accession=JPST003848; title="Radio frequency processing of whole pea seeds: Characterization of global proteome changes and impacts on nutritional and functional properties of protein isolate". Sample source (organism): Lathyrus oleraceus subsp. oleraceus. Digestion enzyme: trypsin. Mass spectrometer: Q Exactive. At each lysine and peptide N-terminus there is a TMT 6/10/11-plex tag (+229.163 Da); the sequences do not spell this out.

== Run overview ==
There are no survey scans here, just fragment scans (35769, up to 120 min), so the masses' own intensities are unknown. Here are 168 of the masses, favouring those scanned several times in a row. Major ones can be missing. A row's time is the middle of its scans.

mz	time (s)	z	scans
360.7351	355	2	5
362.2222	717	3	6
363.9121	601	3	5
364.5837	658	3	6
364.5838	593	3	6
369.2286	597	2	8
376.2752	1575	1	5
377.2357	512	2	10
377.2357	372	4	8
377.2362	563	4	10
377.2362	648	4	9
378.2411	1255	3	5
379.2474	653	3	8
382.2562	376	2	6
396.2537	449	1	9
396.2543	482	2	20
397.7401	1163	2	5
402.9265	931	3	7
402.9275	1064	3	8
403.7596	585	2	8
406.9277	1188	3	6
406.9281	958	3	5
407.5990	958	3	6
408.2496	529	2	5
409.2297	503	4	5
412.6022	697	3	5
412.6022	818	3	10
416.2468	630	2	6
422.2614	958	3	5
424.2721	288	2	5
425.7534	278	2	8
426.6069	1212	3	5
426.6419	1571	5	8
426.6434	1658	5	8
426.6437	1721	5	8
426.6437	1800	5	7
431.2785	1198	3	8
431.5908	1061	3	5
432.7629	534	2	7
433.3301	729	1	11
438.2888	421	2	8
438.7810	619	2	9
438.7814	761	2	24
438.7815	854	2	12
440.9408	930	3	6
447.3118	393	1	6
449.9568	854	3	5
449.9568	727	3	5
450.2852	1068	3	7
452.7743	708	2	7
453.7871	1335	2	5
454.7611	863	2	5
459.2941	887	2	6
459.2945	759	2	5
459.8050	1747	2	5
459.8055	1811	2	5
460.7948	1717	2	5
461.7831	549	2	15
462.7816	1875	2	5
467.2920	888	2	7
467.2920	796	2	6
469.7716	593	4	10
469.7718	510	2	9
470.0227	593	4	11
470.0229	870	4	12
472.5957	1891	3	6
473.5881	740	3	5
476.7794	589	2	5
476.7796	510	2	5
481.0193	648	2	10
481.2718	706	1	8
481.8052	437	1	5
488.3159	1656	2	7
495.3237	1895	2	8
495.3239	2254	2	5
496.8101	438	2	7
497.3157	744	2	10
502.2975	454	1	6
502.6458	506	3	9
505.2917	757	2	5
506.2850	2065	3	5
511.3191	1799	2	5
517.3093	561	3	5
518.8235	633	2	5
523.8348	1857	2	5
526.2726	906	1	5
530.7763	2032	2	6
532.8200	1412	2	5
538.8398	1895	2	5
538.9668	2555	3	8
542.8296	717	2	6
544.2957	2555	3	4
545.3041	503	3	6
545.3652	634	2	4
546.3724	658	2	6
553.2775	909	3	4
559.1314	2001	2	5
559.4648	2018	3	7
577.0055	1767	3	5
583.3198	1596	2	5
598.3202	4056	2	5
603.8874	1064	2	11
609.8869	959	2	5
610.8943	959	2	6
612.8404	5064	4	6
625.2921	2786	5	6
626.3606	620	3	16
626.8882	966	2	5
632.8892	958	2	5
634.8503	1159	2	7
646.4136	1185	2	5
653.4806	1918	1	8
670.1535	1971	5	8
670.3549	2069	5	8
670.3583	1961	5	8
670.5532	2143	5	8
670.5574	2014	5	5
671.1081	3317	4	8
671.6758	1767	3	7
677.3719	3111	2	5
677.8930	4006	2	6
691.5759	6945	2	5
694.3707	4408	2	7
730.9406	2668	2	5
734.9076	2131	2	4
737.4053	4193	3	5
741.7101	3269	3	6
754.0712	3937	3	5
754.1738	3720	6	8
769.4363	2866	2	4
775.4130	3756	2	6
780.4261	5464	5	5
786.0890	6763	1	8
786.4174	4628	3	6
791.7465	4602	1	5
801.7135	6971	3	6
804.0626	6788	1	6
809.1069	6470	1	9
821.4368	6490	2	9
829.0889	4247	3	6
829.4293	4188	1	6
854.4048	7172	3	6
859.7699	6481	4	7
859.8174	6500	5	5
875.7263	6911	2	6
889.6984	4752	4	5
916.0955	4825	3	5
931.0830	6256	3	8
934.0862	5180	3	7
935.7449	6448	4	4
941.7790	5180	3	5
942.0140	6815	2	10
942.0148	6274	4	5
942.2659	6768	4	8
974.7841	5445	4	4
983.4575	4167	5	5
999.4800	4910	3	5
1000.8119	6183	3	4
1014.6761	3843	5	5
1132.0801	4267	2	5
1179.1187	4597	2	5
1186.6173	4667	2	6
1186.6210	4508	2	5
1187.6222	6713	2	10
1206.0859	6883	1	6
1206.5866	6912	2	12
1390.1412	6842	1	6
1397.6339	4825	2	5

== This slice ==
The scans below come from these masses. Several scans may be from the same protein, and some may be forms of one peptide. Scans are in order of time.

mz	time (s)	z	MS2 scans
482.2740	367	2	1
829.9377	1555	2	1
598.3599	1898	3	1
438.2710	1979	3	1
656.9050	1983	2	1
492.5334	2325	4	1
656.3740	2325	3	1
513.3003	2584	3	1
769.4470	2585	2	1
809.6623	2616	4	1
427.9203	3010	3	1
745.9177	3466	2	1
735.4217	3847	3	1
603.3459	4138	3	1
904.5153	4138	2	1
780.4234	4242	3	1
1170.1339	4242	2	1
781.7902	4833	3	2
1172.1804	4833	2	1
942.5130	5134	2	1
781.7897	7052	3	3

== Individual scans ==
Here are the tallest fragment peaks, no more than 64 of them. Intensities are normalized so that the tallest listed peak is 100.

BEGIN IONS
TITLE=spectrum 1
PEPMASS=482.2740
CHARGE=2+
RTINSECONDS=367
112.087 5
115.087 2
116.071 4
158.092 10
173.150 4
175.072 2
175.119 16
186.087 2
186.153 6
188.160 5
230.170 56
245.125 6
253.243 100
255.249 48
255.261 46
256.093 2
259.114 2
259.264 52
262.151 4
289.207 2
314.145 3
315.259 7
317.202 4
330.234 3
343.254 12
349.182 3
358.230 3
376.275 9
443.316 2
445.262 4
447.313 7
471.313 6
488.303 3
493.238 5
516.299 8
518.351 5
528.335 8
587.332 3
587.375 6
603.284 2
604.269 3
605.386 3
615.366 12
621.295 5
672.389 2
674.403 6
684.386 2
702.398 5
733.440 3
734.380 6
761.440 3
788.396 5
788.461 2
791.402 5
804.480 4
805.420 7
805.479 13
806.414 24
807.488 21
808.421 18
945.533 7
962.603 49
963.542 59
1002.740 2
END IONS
Candidate sequences:
* LQGSSSR: 0.90
Fragment assignments: 112.087 -> immonium R-NH3 | 158.092 -> y1-NH3 | 175.119 -> y1 | 230.170 -> intact tag | 245.125 -> y2-NH3 | 262.151 -> y2 | 315.259 -> a1 | 343.254 -> b1 | 349.182 -> y3 | 443.316 -> a2 | 471.313 -> b2 | 493.238 -> y5 | 528.335 -> b3 | 587.375 -> a4 | 603.284 -> y6-H2O | 604.269 -> y6-NH3 | 615.366 -> b4 | 621.295 -> y6 | 674.403 -> a5 | 684.386 -> b5-H2O | 702.398 -> b5 | 963.542 -> prec

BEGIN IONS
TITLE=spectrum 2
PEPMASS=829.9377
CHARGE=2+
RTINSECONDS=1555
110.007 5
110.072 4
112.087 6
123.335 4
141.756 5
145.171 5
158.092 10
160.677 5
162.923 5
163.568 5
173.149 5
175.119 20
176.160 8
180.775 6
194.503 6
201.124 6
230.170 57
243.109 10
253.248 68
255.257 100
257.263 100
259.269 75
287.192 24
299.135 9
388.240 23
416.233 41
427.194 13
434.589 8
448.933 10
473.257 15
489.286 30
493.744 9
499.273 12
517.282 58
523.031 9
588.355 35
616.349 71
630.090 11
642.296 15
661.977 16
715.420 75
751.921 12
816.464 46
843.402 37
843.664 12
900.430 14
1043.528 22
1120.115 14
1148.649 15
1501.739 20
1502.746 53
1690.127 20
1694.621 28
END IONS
Candidate sequences:
* GETVVTPSNQNQR: 0.99
Fragment assignments: 112.087 -> immonium R-NH3 | 158.092 -> y1-NH3 | 175.119 -> y1 | 230.170 -> intact tag | 287.192 -> b1 | 299.135 -> int PSN | 388.240 -> a2 | 416.233 -> b2 | 427.194 -> int PSNQ | 489.286 -> a3 | 499.273 -> b3-H2O | 517.282 -> b3 | 588.355 -> a4 | 616.349 -> b4 | 642.296 -> y5-NH3 | 715.420 -> b5 | 816.464 -> b6 | 843.402 -> y7 | 1043.528 -> y9

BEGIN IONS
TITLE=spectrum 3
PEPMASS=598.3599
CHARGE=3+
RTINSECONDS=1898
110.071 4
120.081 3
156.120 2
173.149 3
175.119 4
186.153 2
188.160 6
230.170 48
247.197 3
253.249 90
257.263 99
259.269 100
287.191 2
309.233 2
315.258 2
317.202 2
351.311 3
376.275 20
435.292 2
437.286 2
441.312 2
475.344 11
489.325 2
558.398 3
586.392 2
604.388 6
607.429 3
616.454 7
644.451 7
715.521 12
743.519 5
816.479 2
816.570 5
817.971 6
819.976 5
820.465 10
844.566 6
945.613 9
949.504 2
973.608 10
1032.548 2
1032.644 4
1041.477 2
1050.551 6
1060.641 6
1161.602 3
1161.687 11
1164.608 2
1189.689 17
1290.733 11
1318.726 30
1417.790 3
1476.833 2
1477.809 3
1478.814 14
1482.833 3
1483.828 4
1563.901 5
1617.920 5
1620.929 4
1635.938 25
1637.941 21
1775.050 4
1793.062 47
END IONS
Candidate sequences:
* GKVTESEEVK: 0.99
Fragment assignments: 230.170 -> intact tag | 287.191 -> b1 | 376.275 -> y1 | 475.344 -> y2 | 604.388 -> y3 | 616.454 -> a2 | 644.451 -> b2 | 715.521 -> a3 | 743.519 -> b3 | 816.570 -> a4 | 820.465 -> y5 | 844.566 -> b4 | 945.613 -> a5 | 949.504 -> y6 | 973.608 -> b5 | 1032.548 -> y7-H2O | 1032.644 -> a6 | 1050.551 -> y7 | 1060.641 -> b6 | 1161.687 -> a7 | 1189.689 -> b7 | 1290.733 -> a8 | 1318.726 -> b8 | 1417.790 -> b9 | 1793.062 -> prec

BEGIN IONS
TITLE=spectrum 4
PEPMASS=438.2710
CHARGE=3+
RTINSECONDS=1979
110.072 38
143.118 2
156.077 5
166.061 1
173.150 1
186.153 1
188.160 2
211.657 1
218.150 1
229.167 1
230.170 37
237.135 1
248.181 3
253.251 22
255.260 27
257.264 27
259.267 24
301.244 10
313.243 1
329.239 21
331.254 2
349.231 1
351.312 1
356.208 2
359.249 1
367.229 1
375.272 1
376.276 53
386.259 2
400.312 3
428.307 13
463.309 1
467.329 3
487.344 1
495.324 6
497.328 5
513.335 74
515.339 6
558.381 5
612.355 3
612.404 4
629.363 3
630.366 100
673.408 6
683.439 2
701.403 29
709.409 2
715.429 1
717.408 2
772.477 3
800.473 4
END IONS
Candidate sequences:
* VVSDAVHK: 0.99
Fragment assignments: 110.072 -> immonium H | 230.170 -> intact tag | 237.135 -> int VH | 301.244 -> a1 | 329.239 -> b1 | 359.249 -> y1-NH3 | 376.276 -> y1 | 400.312 -> a2 | 428.307 -> b2 | 487.344 -> a3 | 495.324 -> y2-H2O | 497.328 -> b3-H2O | 513.335 -> y2 | 515.339 -> b3 | 612.355 -> b4-H2O | 612.404 -> y3 | 630.366 -> b4 | 673.408 -> a5 | 683.439 -> y4 | 701.403 -> b5 | 772.477 -> a6 | 800.473 -> b6

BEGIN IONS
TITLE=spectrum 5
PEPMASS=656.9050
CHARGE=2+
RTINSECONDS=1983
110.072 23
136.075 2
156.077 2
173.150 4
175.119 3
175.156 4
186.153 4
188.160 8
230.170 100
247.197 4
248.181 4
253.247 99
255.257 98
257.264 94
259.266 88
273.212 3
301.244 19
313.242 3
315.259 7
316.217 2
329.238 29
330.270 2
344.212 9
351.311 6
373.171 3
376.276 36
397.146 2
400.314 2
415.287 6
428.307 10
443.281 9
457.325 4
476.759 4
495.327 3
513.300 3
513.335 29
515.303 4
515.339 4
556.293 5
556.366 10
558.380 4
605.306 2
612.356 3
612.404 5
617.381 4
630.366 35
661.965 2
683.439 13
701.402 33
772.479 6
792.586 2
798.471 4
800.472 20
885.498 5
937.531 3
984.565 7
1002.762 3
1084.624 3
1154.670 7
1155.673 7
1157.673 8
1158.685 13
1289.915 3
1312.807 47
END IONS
The same neutral mass as scan 4, in a different charge state and at about the same time. Recurring here: scan 4's b3, b4, b5, b6, y1, y2, y3 and y4.
Candidate sequences:
* VVSDAVHK: 0.99
Fragment assignments: 110.072 -> immonium H | 230.170 -> intact tag | 301.244 -> a1 | 329.238 -> b1 | 373.171 -> int VSDA | 376.276 -> y1 | 400.314 -> a2 | 428.307 -> b2 | 495.327 -> y2-H2O | 513.335 -> y2 | 515.339 -> b3 | 612.356 -> b4-H2O | 612.404 -> y3 | 630.366 -> b4 | 683.439 -> y4 | 701.402 -> b5 | 772.479 -> a6 | 798.471 -> y5 | 800.472 -> b6 | 885.498 -> y6 | 937.531 -> b7 | 984.565 -> y7

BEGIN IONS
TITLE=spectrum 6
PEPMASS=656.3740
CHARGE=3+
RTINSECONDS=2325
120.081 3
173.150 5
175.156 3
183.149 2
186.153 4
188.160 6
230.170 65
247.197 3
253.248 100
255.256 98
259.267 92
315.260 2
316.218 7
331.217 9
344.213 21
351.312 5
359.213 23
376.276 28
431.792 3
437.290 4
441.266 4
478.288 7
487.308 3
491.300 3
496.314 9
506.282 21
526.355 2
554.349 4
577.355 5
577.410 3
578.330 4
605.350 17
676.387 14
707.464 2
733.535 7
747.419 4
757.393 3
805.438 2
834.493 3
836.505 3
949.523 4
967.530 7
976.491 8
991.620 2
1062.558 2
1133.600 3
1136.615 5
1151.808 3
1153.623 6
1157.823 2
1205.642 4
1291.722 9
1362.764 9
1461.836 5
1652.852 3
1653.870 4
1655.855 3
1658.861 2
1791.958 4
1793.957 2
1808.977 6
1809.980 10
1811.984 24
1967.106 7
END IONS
Candidate sequences:
* EFVAANDEEKK: 0.99
Fragment assignments: 120.081 -> immonium F | 230.170 -> intact tag | 331.217 -> a1 | 359.213 -> b1 | 376.276 -> y1 | 431.792 -> y3(2+) | 478.288 -> a2 | 487.308 -> y4-H2O(2+) | 496.314 -> y4(2+) | 506.282 -> b2 | 577.355 -> a3 | 605.350 -> b3 | 676.387 -> b4 | 733.535 -> y2 | 747.419 -> b5 | 976.491 -> b7 | 991.620 -> y4 | 1291.722 -> y7 | 1362.764 -> y8 | 1461.836 -> y9 | 1967.106 -> prec

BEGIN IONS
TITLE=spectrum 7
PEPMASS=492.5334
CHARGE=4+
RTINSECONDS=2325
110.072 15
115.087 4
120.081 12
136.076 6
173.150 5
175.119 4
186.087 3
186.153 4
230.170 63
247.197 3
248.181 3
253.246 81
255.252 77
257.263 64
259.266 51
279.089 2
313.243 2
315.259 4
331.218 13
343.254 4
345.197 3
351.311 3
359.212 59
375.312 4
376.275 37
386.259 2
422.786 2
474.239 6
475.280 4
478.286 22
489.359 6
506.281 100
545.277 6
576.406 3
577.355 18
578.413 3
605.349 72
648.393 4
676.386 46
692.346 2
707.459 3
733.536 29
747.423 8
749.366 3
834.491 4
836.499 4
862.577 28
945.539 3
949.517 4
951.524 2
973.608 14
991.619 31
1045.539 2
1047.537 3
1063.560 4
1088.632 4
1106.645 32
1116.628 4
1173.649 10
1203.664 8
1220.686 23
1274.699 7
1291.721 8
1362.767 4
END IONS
Same neutral mass as scan 6, at another charge and at about the same time. Shared peaks include that scan's b3, b4, b5, y1, y2, y4, y7 and y8.
Candidate sequences:
* EFVAANDEEKK: 0.99
Fragment assignments: 120.081 -> immonium F | 186.087 -> int AN | 230.170 -> intact tag | 359.212 -> b1 | 376.275 -> y1 | 422.786 -> y3-H2O(2+) | 478.286 -> a2 | 506.281 -> b2 | 577.355 -> a3 | 605.349 -> b3 | 648.393 -> a4 | 676.386 -> b4 | 733.536 -> y2 | 747.423 -> b5 | 862.577 -> y3 | 973.608 -> y4-H2O | 991.619 -> y4 | 1088.632 -> y5-H2O | 1106.645 -> y5 | 1203.664 -> y6-NH3 | 1220.686 -> y6 | 1274.699 -> y7-NH3 | 1291.721 -> y7 | 1362.767 -> y8

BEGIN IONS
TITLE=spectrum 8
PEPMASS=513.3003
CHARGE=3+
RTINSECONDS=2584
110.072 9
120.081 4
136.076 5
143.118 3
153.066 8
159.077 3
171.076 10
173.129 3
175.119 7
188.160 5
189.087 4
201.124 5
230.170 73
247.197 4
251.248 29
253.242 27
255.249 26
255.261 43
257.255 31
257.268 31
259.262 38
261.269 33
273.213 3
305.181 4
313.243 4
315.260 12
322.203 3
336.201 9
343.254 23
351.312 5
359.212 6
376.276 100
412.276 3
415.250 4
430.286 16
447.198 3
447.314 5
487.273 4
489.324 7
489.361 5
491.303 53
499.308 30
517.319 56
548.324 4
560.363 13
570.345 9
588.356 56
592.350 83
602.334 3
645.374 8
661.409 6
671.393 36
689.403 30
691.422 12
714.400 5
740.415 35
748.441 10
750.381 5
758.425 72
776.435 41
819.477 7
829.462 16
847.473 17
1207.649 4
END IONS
Candidate sequences:
* ISSATSAVTDK: 0.99
Fragment assignments: 159.077 -> int SA | 171.076 -> int TS-H2O | 173.129 -> int VT-CO | 189.087 -> int TS | 201.124 -> int VT | 230.170 -> intact tag | 315.260 -> a1 | 343.254 -> b1 | 376.276 -> y1 | 412.276 -> b2-H2O | 430.286 -> b2 | 489.324 -> a3 | 491.303 -> y2 | 499.308 -> b3-H2O | 517.319 -> b3 | 560.363 -> a4 | 570.345 -> b4-H2O | 588.356 -> b4 | 592.350 -> y3 | 661.409 -> a5 | 671.393 -> b5-H2O | 689.403 -> b5 | 691.422 -> y4 | 748.441 -> a6 | 758.425 -> b6-H2O | 776.435 -> b6 | 819.477 -> a7 | 829.462 -> b7-H2O | 847.473 -> b7

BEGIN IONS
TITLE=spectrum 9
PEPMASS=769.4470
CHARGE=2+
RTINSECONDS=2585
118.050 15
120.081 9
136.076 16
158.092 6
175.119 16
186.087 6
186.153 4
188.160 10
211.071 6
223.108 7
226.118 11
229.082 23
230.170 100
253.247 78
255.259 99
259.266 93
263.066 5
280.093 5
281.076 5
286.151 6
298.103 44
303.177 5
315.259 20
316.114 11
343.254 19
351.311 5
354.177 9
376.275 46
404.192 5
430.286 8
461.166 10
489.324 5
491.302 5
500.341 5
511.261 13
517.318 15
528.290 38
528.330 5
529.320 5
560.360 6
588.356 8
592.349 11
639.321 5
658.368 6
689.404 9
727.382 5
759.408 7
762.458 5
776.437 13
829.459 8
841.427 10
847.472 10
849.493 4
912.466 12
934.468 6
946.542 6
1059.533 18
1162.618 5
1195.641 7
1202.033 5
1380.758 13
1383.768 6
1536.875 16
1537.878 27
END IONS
The same neutral mass as scan 8, in a different charge state and at about the same time. Recurring here: scan 8's b3, b4, b5, b6, b7, y1, y2 and y3.
Candidate sequences:
* ISSATSAVTDK: 0.99
Fragment assignments: 230.170 -> intact tag | 315.259 -> a1 | 343.254 -> b1 | 376.275 -> y1 | 430.286 -> b2 | 489.324 -> a3 | 491.302 -> y2 | 517.318 -> b3 | 560.360 -> a4 | 588.356 -> b4 | 592.349 -> y3 | 689.404 -> b5 | 762.458 -> y5 | 776.437 -> b6 | 829.459 -> b7-H2O | 847.472 -> b7 | 849.493 -> y6 | 946.542 -> b8 | 1162.618 -> b10 | 1195.641 -> y10 | 1537.878 -> prec

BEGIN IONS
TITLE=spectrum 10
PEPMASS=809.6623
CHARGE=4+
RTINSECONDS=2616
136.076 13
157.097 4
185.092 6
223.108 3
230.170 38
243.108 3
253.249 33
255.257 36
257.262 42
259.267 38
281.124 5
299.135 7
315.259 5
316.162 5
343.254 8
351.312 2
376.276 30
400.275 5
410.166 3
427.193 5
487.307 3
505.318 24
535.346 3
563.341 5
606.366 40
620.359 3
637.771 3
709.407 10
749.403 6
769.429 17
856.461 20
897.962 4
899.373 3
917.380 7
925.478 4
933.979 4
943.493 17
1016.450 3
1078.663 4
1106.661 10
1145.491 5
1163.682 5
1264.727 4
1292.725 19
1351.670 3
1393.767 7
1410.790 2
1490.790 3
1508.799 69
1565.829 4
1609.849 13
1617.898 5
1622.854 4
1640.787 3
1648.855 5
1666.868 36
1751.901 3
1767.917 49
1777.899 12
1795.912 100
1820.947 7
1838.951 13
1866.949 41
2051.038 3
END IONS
Candidate sequences:
* LGYGEKGETDTGEAPSNQSSYTEK: 0.99
Fragment assignments: 136.076 -> immonium Y | 157.097 -> int PS-CO | 185.092 -> int PS | 230.170 -> intact tag | 243.108 -> int NQ | 281.124 -> int PSN-H2O | 299.135 -> int PSN | 315.259 -> a1 | 343.254 -> b1 | 376.276 -> y1 | 400.275 -> b2 | 427.193 -> int PSNQ | 487.307 -> y2-H2O | 505.318 -> y2 | 535.346 -> a3 | 563.341 -> b3 | 606.366 -> y3 | 620.359 -> b4 | 749.403 -> b5 | 769.429 -> y4 | 856.461 -> y5 | 925.478 -> y6-H2O | 933.979 -> b14(2+) | 943.493 -> y6 | 1078.663 -> a6 | 1106.661 -> b6 | 1163.682 -> b7 | 1264.727 -> a8 | 1292.725 -> b8 | 1351.670 -> y10-H2O | 1393.767 -> b9 | 1490.790 -> b10-H2O | 1508.799 -> b10 | 1609.849 -> b11 | 1648.855 -> b12-H2O | 1666.868 -> b12 | 1767.917 -> a13 | 1777.899 -> b13-H2O | 1795.912 -> b13 | 1838.951 -> a14 | 1866.949 -> b14 | 2051.038 -> b16

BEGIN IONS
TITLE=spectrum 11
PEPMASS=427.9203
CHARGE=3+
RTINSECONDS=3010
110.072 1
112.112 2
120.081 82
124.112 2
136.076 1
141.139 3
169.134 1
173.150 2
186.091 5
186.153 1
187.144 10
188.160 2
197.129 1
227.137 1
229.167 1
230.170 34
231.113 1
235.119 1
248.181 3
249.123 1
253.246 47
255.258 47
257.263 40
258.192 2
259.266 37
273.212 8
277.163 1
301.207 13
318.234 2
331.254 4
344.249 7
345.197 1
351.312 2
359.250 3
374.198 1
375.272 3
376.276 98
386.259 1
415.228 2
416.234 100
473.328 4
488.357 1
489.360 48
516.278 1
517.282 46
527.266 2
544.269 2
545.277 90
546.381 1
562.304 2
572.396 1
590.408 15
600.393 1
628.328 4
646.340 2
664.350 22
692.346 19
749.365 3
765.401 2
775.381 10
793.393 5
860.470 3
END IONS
Candidate sequences:
* ADEFTLK: 0.99
Fragment assignments: 120.081 -> immonium F | 230.170 -> intact tag | 231.113 -> int FT-H2O | 249.123 -> int FT | 273.212 -> a1 | 301.207 -> b1 | 359.250 -> y1-NH3 | 376.276 -> y1 | 416.234 -> b2 | 489.360 -> y2 | 517.282 -> a3 | 527.266 -> b3-H2O | 545.277 -> b3 | 572.396 -> y3-H2O | 590.408 -> y3 | 664.350 -> a4 | 692.346 -> b4 | 765.401 -> a5 | 775.381 -> b5-H2O | 793.393 -> b5

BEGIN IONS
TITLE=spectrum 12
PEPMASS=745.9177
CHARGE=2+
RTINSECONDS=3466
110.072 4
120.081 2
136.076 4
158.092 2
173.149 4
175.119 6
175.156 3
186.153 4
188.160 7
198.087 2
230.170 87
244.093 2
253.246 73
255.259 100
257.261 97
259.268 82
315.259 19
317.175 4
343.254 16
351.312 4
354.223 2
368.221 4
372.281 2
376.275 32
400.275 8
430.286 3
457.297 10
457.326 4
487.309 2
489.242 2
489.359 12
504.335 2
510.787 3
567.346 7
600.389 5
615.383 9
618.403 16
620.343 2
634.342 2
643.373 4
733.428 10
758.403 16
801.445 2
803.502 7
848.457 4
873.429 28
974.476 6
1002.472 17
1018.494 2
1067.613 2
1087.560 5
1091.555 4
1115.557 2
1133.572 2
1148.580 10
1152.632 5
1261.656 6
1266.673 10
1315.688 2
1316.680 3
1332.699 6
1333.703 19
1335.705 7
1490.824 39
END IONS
Candidate sequences:
* LGGWDDEIK: 0.99
Fragment assignments: 230.170 -> intact tag | 315.259 -> a1 | 343.254 -> b1 | 372.281 -> a2 | 376.275 -> y1 | 400.275 -> b2 | 457.297 -> b3 | 489.359 -> y2 | 600.389 -> y3-H2O | 615.383 -> a4 | 618.403 -> y3 | 643.373 -> b4 | 733.428 -> y4 | 758.403 -> b5 | 848.457 -> y5 | 873.429 -> b6 | 974.476 -> a7 | 1002.472 -> b7 | 1087.560 -> a8 | 1091.555 -> y7 | 1115.557 -> b8 | 1148.580 -> y8 | 1490.824 -> prec

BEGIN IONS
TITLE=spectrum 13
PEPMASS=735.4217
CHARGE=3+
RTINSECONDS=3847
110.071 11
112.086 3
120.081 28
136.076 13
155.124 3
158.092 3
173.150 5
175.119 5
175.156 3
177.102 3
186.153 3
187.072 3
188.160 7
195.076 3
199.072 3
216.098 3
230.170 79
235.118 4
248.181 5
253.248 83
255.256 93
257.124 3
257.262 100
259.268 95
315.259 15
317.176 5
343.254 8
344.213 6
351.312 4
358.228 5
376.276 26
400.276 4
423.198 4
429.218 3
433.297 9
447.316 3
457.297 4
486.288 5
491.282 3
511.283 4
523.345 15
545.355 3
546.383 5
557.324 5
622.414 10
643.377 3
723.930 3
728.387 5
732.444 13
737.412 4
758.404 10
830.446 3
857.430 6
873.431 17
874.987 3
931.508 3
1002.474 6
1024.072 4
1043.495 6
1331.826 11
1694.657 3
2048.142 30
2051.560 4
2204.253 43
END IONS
Relative to scan 12, this peptide measures about 713.42 Da heavier. Shared peaks include scan 12's b1, b2, b3, b4, b5, b6, b7 and y1. Moved by the same mass: that scan's y3 to 1331.826 (y8 here).
Candidate sequences:
* LGGWDDEIKGELGK: 0.99
Fragment assignments: 230.170 -> intact tag | 315.259 -> a1 | 343.254 -> b1 | 376.276 -> y1 | 400.276 -> b2 | 433.297 -> y2 | 457.297 -> b3 | 545.355 -> y6(2+) | 546.383 -> y3 | 643.377 -> b4 | 723.930 -> y9(2+) | 732.444 -> y5 | 758.404 -> b5 | 873.431 -> b6 | 931.508 -> y13(2+) | 1002.474 -> b7 | 1331.826 -> y8 | 2204.253 -> prec

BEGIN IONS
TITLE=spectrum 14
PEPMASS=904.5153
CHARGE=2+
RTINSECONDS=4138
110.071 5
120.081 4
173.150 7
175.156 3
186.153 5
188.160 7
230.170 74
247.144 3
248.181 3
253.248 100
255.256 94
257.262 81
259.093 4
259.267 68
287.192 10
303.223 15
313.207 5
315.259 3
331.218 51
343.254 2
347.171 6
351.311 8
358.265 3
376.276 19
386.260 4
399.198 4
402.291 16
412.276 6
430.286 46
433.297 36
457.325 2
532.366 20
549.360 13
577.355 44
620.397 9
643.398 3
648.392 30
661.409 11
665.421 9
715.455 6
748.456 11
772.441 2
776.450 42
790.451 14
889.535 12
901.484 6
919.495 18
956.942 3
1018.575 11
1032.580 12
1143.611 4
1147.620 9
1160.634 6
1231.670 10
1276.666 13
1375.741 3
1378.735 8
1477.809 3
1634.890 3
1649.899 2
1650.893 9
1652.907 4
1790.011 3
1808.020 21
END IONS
Candidate sequences:
* TVFAQIEEEVGK: 0.99
Fragment assignments: 120.081 -> immonium F | 230.170 -> intact tag | 247.144 -> int VF | 259.093 -> int EE | 303.223 -> a1 | 331.218 -> b1 | 347.171 -> int FAQ | 358.265 -> y1-H2O | 376.276 -> y1 | 402.291 -> a2 | 412.276 -> b2-H2O | 430.286 -> b2 | 433.297 -> y2 | 532.366 -> y3 | 549.360 -> a3 | 577.355 -> b3 | 620.397 -> a4 | 643.398 -> y4-H2O | 648.392 -> b4 | 661.409 -> y4 | 748.456 -> a5 | 772.441 -> y5-H2O | 776.450 -> b5 | 790.451 -> y5 | 889.535 -> b6 | 901.484 -> y6-H2O | 919.495 -> y6 | 1018.575 -> b7 | 1032.580 -> y7 | 1143.611 -> y8-NH3 | 1147.620 -> b8 | 1160.634 -> y8 | 1231.670 -> y9 | 1276.666 -> b9 | 1375.741 -> b10 | 1378.735 -> y10 | 1477.809 -> y11 | 1808.020 -> prec

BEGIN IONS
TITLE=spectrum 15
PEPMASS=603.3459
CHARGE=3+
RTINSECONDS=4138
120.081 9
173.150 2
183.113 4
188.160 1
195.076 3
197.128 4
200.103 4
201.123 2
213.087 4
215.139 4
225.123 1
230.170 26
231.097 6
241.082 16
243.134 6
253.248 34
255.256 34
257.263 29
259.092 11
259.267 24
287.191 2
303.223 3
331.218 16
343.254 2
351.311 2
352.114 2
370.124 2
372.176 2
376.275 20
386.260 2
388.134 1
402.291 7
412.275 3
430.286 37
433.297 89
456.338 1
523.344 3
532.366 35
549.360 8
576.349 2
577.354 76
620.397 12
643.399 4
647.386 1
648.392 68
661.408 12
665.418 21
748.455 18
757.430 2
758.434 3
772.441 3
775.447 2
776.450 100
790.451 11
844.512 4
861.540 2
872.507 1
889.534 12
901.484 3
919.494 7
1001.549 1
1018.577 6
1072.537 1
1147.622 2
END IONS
The same neutral mass as scan 14, at another charge and at about the same time. Recurring here: that scan's b7, b8, y1, y2, y3, y4, y5 and y6.
Candidate sequences:
* TVFAQIEEEVGK: 0.99
Fragment assignments: 120.081 -> immonium F | 200.103 -> int AQ | 215.139 -> int IE-CO | 225.123 -> int IE-H2O | 230.170 -> intact tag | 231.097 -> int EE-CO | 241.082 -> int EE-H2O | 243.134 -> int IE | 259.092 -> int EE | 303.223 -> a1 | 331.218 -> b1 | 370.124 -> int EEE-H2O | 372.176 -> int IEE | 376.275 -> y1 | 388.134 -> int EEE | 402.291 -> a2 | 412.275 -> b2-H2O | 430.286 -> b2 | 433.297 -> y2 | 532.366 -> y3 | 549.360 -> a3 | 577.354 -> b3 | 620.397 -> a4 | 643.399 -> y4-H2O | 648.392 -> b4 | 661.408 -> y4 | 748.455 -> a5 | 758.434 -> b5-H2O | 772.441 -> y5-H2O | 776.450 -> b5 | 790.451 -> y5 | 861.540 -> a6 | 872.507 -> b6-NH3 | 889.534 -> b6 | 901.484 -> y6-H2O | 919.494 -> y6 | 1001.549 -> b7-NH3 | 1018.577 -> b7 | 1147.622 -> b8

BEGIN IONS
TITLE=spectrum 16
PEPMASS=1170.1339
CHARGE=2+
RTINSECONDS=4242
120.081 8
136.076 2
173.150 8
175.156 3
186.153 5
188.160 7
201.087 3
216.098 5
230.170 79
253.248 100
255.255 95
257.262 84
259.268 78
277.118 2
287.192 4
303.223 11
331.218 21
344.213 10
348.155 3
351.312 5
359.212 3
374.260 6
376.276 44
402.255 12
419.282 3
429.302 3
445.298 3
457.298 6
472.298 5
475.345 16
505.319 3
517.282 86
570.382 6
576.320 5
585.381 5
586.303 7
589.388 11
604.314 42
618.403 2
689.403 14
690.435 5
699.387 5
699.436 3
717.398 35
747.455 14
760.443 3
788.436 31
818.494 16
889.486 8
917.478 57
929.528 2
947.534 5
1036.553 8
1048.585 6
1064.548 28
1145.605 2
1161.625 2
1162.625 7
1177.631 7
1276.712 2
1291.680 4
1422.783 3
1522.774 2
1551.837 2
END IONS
Candidate sequences:
* TADSLAEFINTEAGTNVK: 0.99
Fragment assignments: 120.081 -> immonium F | 201.087 -> int AE | 216.098 -> int NT | 230.170 -> intact tag | 277.118 -> int EF | 303.223 -> a1 | 331.218 -> b1 | 348.155 -> int AEF | 374.260 -> a2 | 376.276 -> y1 | 402.255 -> b2 | 475.345 -> y2 | 517.282 -> b3 | 576.320 -> a4 | 586.303 -> b4-H2O | 589.388 -> y3 | 604.314 -> b4 | 689.403 -> a5 | 690.435 -> y4 | 699.387 -> b5-H2O | 717.398 -> b5 | 747.455 -> y5 | 760.443 -> a6 | 788.436 -> b6 | 818.494 -> y6 | 889.486 -> a7 | 917.478 -> b7 | 929.528 -> y7-H2O | 947.534 -> y7 | 1036.553 -> a8 | 1048.585 -> y8 | 1064.548 -> b8 | 1145.605 -> y9-NH3 | 1161.625 -> prec-NH3(2+) | 1162.625 -> y9 | 1177.631 -> b9 | 1291.680 -> b10 | 1422.783 -> y11

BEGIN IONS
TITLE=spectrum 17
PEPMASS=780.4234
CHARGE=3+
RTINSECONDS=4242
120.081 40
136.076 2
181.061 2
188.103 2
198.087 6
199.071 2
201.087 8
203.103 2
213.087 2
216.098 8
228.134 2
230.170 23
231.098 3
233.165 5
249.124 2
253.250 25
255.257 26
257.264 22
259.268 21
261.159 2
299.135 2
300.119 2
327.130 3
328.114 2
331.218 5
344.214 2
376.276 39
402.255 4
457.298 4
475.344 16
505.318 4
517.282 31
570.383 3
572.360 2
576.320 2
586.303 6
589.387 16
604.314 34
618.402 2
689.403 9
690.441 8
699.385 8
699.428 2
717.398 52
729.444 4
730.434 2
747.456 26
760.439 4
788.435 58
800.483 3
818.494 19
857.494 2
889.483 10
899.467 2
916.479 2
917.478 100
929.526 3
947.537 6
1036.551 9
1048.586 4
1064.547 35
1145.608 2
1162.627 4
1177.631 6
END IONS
Same neutral mass as scan 16, in a different charge state and at about the same time. Shared peaks include scan 16's y2, y3, y4, y5, y6, y7, y8 and y9.
Candidate sequences:
* TADSLAEFINTEAGTNVK: 0.99
Fragment assignments: 120.081 -> immonium F | 188.103 -> int NT-CO | 198.087 -> int NT-H2O | 201.087 -> int AE | 203.103 -> int TE-CO | 213.087 -> int TE-H2O | 216.098 -> int NT | 228.134 -> int IN | 230.170 -> intact tag | 231.098 -> int TE | 233.165 -> int FI-CO | 261.159 -> int FI | 331.218 -> b1 | 376.276 -> y1 | 402.255 -> b2 | 475.344 -> y2 | 517.282 -> b3 | 572.360 -> y3-NH3 | 576.320 -> a4 | 586.303 -> b4-H2O | 589.387 -> y3 | 604.314 -> b4 | 689.403 -> a5 | 690.441 -> y4 | 699.385 -> b5-H2O | 717.398 -> b5 | 729.444 -> y5-H2O | 730.434 -> y5-NH3 | 747.456 -> y5 | 760.439 -> a6 | 788.435 -> b6 | 800.483 -> y6-H2O | 818.494 -> y6 | 889.483 -> a7 | 899.467 -> b7-H2O | 917.478 -> b7 | 929.526 -> y7-H2O | 947.537 -> y7 | 1036.551 -> a8 | 1048.586 -> y8 | 1064.547 -> b8 | 1145.608 -> y9-NH3 | 1162.627 -> y9 | 1177.631 -> b9

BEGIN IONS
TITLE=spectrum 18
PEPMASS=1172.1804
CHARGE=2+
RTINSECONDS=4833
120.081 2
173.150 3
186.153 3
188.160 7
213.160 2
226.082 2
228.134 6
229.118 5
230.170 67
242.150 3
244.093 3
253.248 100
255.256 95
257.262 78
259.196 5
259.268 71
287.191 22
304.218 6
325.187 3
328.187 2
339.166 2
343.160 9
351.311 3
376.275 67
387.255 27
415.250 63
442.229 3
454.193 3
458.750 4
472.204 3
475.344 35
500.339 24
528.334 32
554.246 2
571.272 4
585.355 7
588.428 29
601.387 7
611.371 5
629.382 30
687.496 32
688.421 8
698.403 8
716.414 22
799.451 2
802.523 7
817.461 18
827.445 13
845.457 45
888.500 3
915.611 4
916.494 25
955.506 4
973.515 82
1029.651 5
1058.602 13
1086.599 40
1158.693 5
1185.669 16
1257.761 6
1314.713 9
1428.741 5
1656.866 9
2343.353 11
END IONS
Candidate sequences:
* GQLTSEAGIVENLDVLVK: 0.99
Fragment assignments: 213.160 -> int IV | 226.082 -> int EN-H2O | 228.134 -> int NL | 229.118 -> int VE | 230.170 -> intact tag | 242.150 -> int QL | 244.093 -> int EN | 259.196 -> a1 | 287.191 -> b1 | 328.187 -> int LDV | 343.160 -> int VEN | 376.275 -> y1 | 387.255 -> a2 | 415.250 -> b2 | 442.229 -> int NLDV | 472.204 -> int ENLD | 475.344 -> y2 | 500.339 -> a3 | 528.334 -> b3 | 588.428 -> y3 | 601.387 -> a4 | 611.371 -> b4-H2O | 629.382 -> b4 | 687.496 -> y4 | 688.421 -> a5 | 698.403 -> b5-H2O | 716.414 -> b5 | 802.523 -> y5 | 817.461 -> a6 | 827.445 -> b6-H2O | 845.457 -> b6 | 888.500 -> a7 | 915.611 -> y6 | 916.494 -> b7 | 955.506 -> b8-H2O | 973.515 -> b8 | 1029.651 -> y7 | 1058.602 -> a9 | 1086.599 -> b9 | 1158.693 -> y8 | 1185.669 -> b10 | 1257.761 -> y9 | 1314.713 -> b11 | 1428.741 -> b12 | 1656.866 -> b14 | 2343.353 -> prec

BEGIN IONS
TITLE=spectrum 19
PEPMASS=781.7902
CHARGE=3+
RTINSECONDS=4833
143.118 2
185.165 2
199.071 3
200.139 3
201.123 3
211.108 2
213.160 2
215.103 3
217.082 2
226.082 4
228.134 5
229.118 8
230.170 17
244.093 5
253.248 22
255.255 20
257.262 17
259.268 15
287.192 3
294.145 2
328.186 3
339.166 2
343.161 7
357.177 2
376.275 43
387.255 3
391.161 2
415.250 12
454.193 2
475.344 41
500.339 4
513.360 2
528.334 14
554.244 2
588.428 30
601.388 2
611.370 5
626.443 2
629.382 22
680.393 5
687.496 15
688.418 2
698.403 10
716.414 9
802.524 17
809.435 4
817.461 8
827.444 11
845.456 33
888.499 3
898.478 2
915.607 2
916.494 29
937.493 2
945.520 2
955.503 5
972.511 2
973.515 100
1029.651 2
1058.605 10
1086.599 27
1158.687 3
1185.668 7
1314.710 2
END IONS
Same neutral mass as scan 18, at another charge and at about the same time. The peaks in common include scan 18's y1, y2, y3, y4, y5, y6, y7 and y8.
Candidate sequences:
* GQLTSEAGIVENLDVLVK: 0.99
Fragment assignments: 185.165 -> int IV-CO | 199.071 -> int SE-H2O | 200.139 -> int NL-CO | 201.123 -> int VE-CO | 211.108 -> int VE-H2O | 213.160 -> int IV | 215.103 -> int DV | 217.082 -> int SE | 226.082 -> int EN-H2O | 228.134 -> int NL | 229.118 -> int VE | 230.170 -> intact tag | 244.093 -> int EN | 287.192 -> b1 | 328.186 -> int LDV | 339.166 -> int ENL-H2O | 343.161 -> int VEN | 357.177 -> int ENL | 376.275 -> y1 | 387.255 -> a2 | 415.250 -> b2 | 475.344 -> y2 | 500.339 -> a3 | 528.334 -> b3 | 588.428 -> y3 | 601.388 -> a4 | 611.370 -> b4-H2O | 629.382 -> b4 | 687.496 -> y4 | 688.418 -> a5 | 698.403 -> b5-H2O | 716.414 -> b5 | 802.524 -> y5 | 817.461 -> a6 | 827.444 -> b6-H2O | 845.456 -> b6 | 888.499 -> a7 | 898.478 -> b7-H2O | 915.607 -> y6 | 916.494 -> b7 | 945.520 -> a8 | 955.503 -> b8-H2O | 973.515 -> b8 | 1029.651 -> y7 | 1058.605 -> a9 | 1086.599 -> b9 | 1158.687 -> y8 | 1185.668 -> b10 | 1314.710 -> b11

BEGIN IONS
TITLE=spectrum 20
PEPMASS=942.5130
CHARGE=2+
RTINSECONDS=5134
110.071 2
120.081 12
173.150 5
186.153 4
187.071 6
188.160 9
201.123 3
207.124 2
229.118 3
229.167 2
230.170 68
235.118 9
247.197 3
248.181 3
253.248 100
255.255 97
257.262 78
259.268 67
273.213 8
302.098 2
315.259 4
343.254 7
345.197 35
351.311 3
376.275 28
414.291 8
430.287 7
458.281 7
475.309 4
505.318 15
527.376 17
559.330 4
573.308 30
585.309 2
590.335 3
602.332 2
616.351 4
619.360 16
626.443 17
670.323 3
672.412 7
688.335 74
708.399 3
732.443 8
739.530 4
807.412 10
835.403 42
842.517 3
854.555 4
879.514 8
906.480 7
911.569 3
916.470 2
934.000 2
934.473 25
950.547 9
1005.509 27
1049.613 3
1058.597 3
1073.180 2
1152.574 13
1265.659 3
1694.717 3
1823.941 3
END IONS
Candidate sequences:
* DLDDFVAFINEK: 0.99
Fragment assignments: 120.081 -> immonium F | 230.170 -> intact tag | 345.197 -> b1 | 376.275 -> y1 | 430.287 -> a2 | 458.281 -> b2 | 505.318 -> y2 | 573.308 -> b3 | 590.335 -> y8-NH3(2+) | 602.332 -> y3-NH3 | 619.360 -> y3 | 670.323 -> b4-H2O | 688.335 -> b4 | 732.443 -> y4 | 807.412 -> a5 | 835.403 -> b5 | 879.514 -> y5 | 906.480 -> a6 | 916.470 -> b6-H2O | 934.000 -> prec-NH3(2+) | 934.473 -> b6 | 950.547 -> y6 | 1005.509 -> b7 | 1049.613 -> y7 | 1152.574 -> b8 | 1265.659 -> b9

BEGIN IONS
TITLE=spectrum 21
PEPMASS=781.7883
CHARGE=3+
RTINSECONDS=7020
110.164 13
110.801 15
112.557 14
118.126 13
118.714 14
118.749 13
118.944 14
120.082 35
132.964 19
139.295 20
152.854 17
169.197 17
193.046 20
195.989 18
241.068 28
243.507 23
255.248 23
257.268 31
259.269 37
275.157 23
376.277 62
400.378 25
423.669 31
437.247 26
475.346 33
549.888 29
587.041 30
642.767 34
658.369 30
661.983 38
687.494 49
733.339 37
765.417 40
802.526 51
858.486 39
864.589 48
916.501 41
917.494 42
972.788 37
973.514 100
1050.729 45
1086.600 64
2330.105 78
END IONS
The same neutral mass as scan 18, at another charge, but 36 min later. The peaks in common include that scan's b7, b8, b9, y1, y2, y4 and y5.
Candidate sequences:
* GQLTSEAGIVENLDVLVK: 0.90
Fragment assignments: 376.277 -> y1 | 475.346 -> y2 | 687.494 -> y4 | 802.526 -> y5 | 916.501 -> b7 | 973.514 -> b8 | 1086.600 -> b9

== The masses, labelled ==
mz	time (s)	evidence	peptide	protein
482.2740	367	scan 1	LQGSSSR	protein disulfide-isomerase (A0A9D4WBQ9)
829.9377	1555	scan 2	GETVVTPSNQNQR	Low-temperature-induced 65 kDa protein (A0A9D5BIT4)
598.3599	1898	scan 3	GKVTESEEVK	Low-temperature-induced 65 kDa protein (A0A9D5BIT4)
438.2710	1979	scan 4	VVSDAVHK	Low-temperature-induced 65 kDa protein (A0A9D5BIT4)
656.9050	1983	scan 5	VVSDAVHK	Low-temperature-induced 65 kDa protein (A0A9D5BIT4)
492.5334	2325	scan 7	EFVAANDEEKK	protein disulfide-isomerase (A0A9D4WBQ9)
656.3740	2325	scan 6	EFVAANDEEKK	protein disulfide-isomerase (A0A9D4WBQ9)
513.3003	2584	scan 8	ISSATSAVTDK	Low-temperature-induced 65 kDa protein (A0A9D5BIT4)
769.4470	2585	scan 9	ISSATSAVTDK	Low-temperature-induced 65 kDa protein (A0A9D5BIT4)
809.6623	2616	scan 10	LGYGEKGETDTGEAPSNQSSYTEK	Low-temperature-induced 65 kDa protein (A0A9D5BIT4)
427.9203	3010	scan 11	ADEFTLK	protein disulfide-isomerase (A0A9D4WBQ9)
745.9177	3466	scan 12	LGGWDDEIK	Low-temperature-induced 65 kDa protein (A0A9D5BIT4)
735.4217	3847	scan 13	LGGWDDEIKGELGK	Low-temperature-induced 65 kDa protein (A0A9D5BIT4)
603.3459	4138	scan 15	TVFAQIEEEVGK	protein disulfide-isomerase (A0A9D4WBQ9)
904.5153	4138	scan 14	TVFAQIEEEVGK	protein disulfide-isomerase (A0A9D4WBQ9)
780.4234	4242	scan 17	TADSLAEFINTEAGTNVK	protein disulfide-isomerase (A0A9D4WBQ9)
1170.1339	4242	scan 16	TADSLAEFINTEAGTNVK	protein disulfide-isomerase (A0A9D4WBQ9)
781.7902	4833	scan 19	GQLTSEAGIVENLDVLVK	protein disulfide-isomerase (A0A9D4WBQ9)
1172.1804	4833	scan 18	GQLTSEAGIVENLDVLVK	protein disulfide-isomerase (A0A9D4WBQ9)
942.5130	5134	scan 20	DLDDFVAFINEK	protein disulfide-isomerase (A0A9D4WBQ9)
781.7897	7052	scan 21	GQLTSEAGIVENLDVLVK	protein disulfide-isomerase (A0A9D4WBQ9)

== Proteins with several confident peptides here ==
- Scans 1, 6, 7, 11, 14, 15, 16, 17, 18, 19, 20 and 21: 7 peptides of protein disulfide-isomerase (KIW84_064444, A0A9D4WBQ9). These scans cover residues 122-139, 241-252, 261-308 and 348-354 of its 362 residues.
- Scans 2, 3, 4, 5, 8, 9, 10, 12 and 13: 7 peptides of Low-temperature-induced 65 kDa protein (KIW84_012911, A0A9D5BIT4). These scans cover residues 756-790, 808-820, 952-959, 975-984 and 987-1000 of its 1036 residues.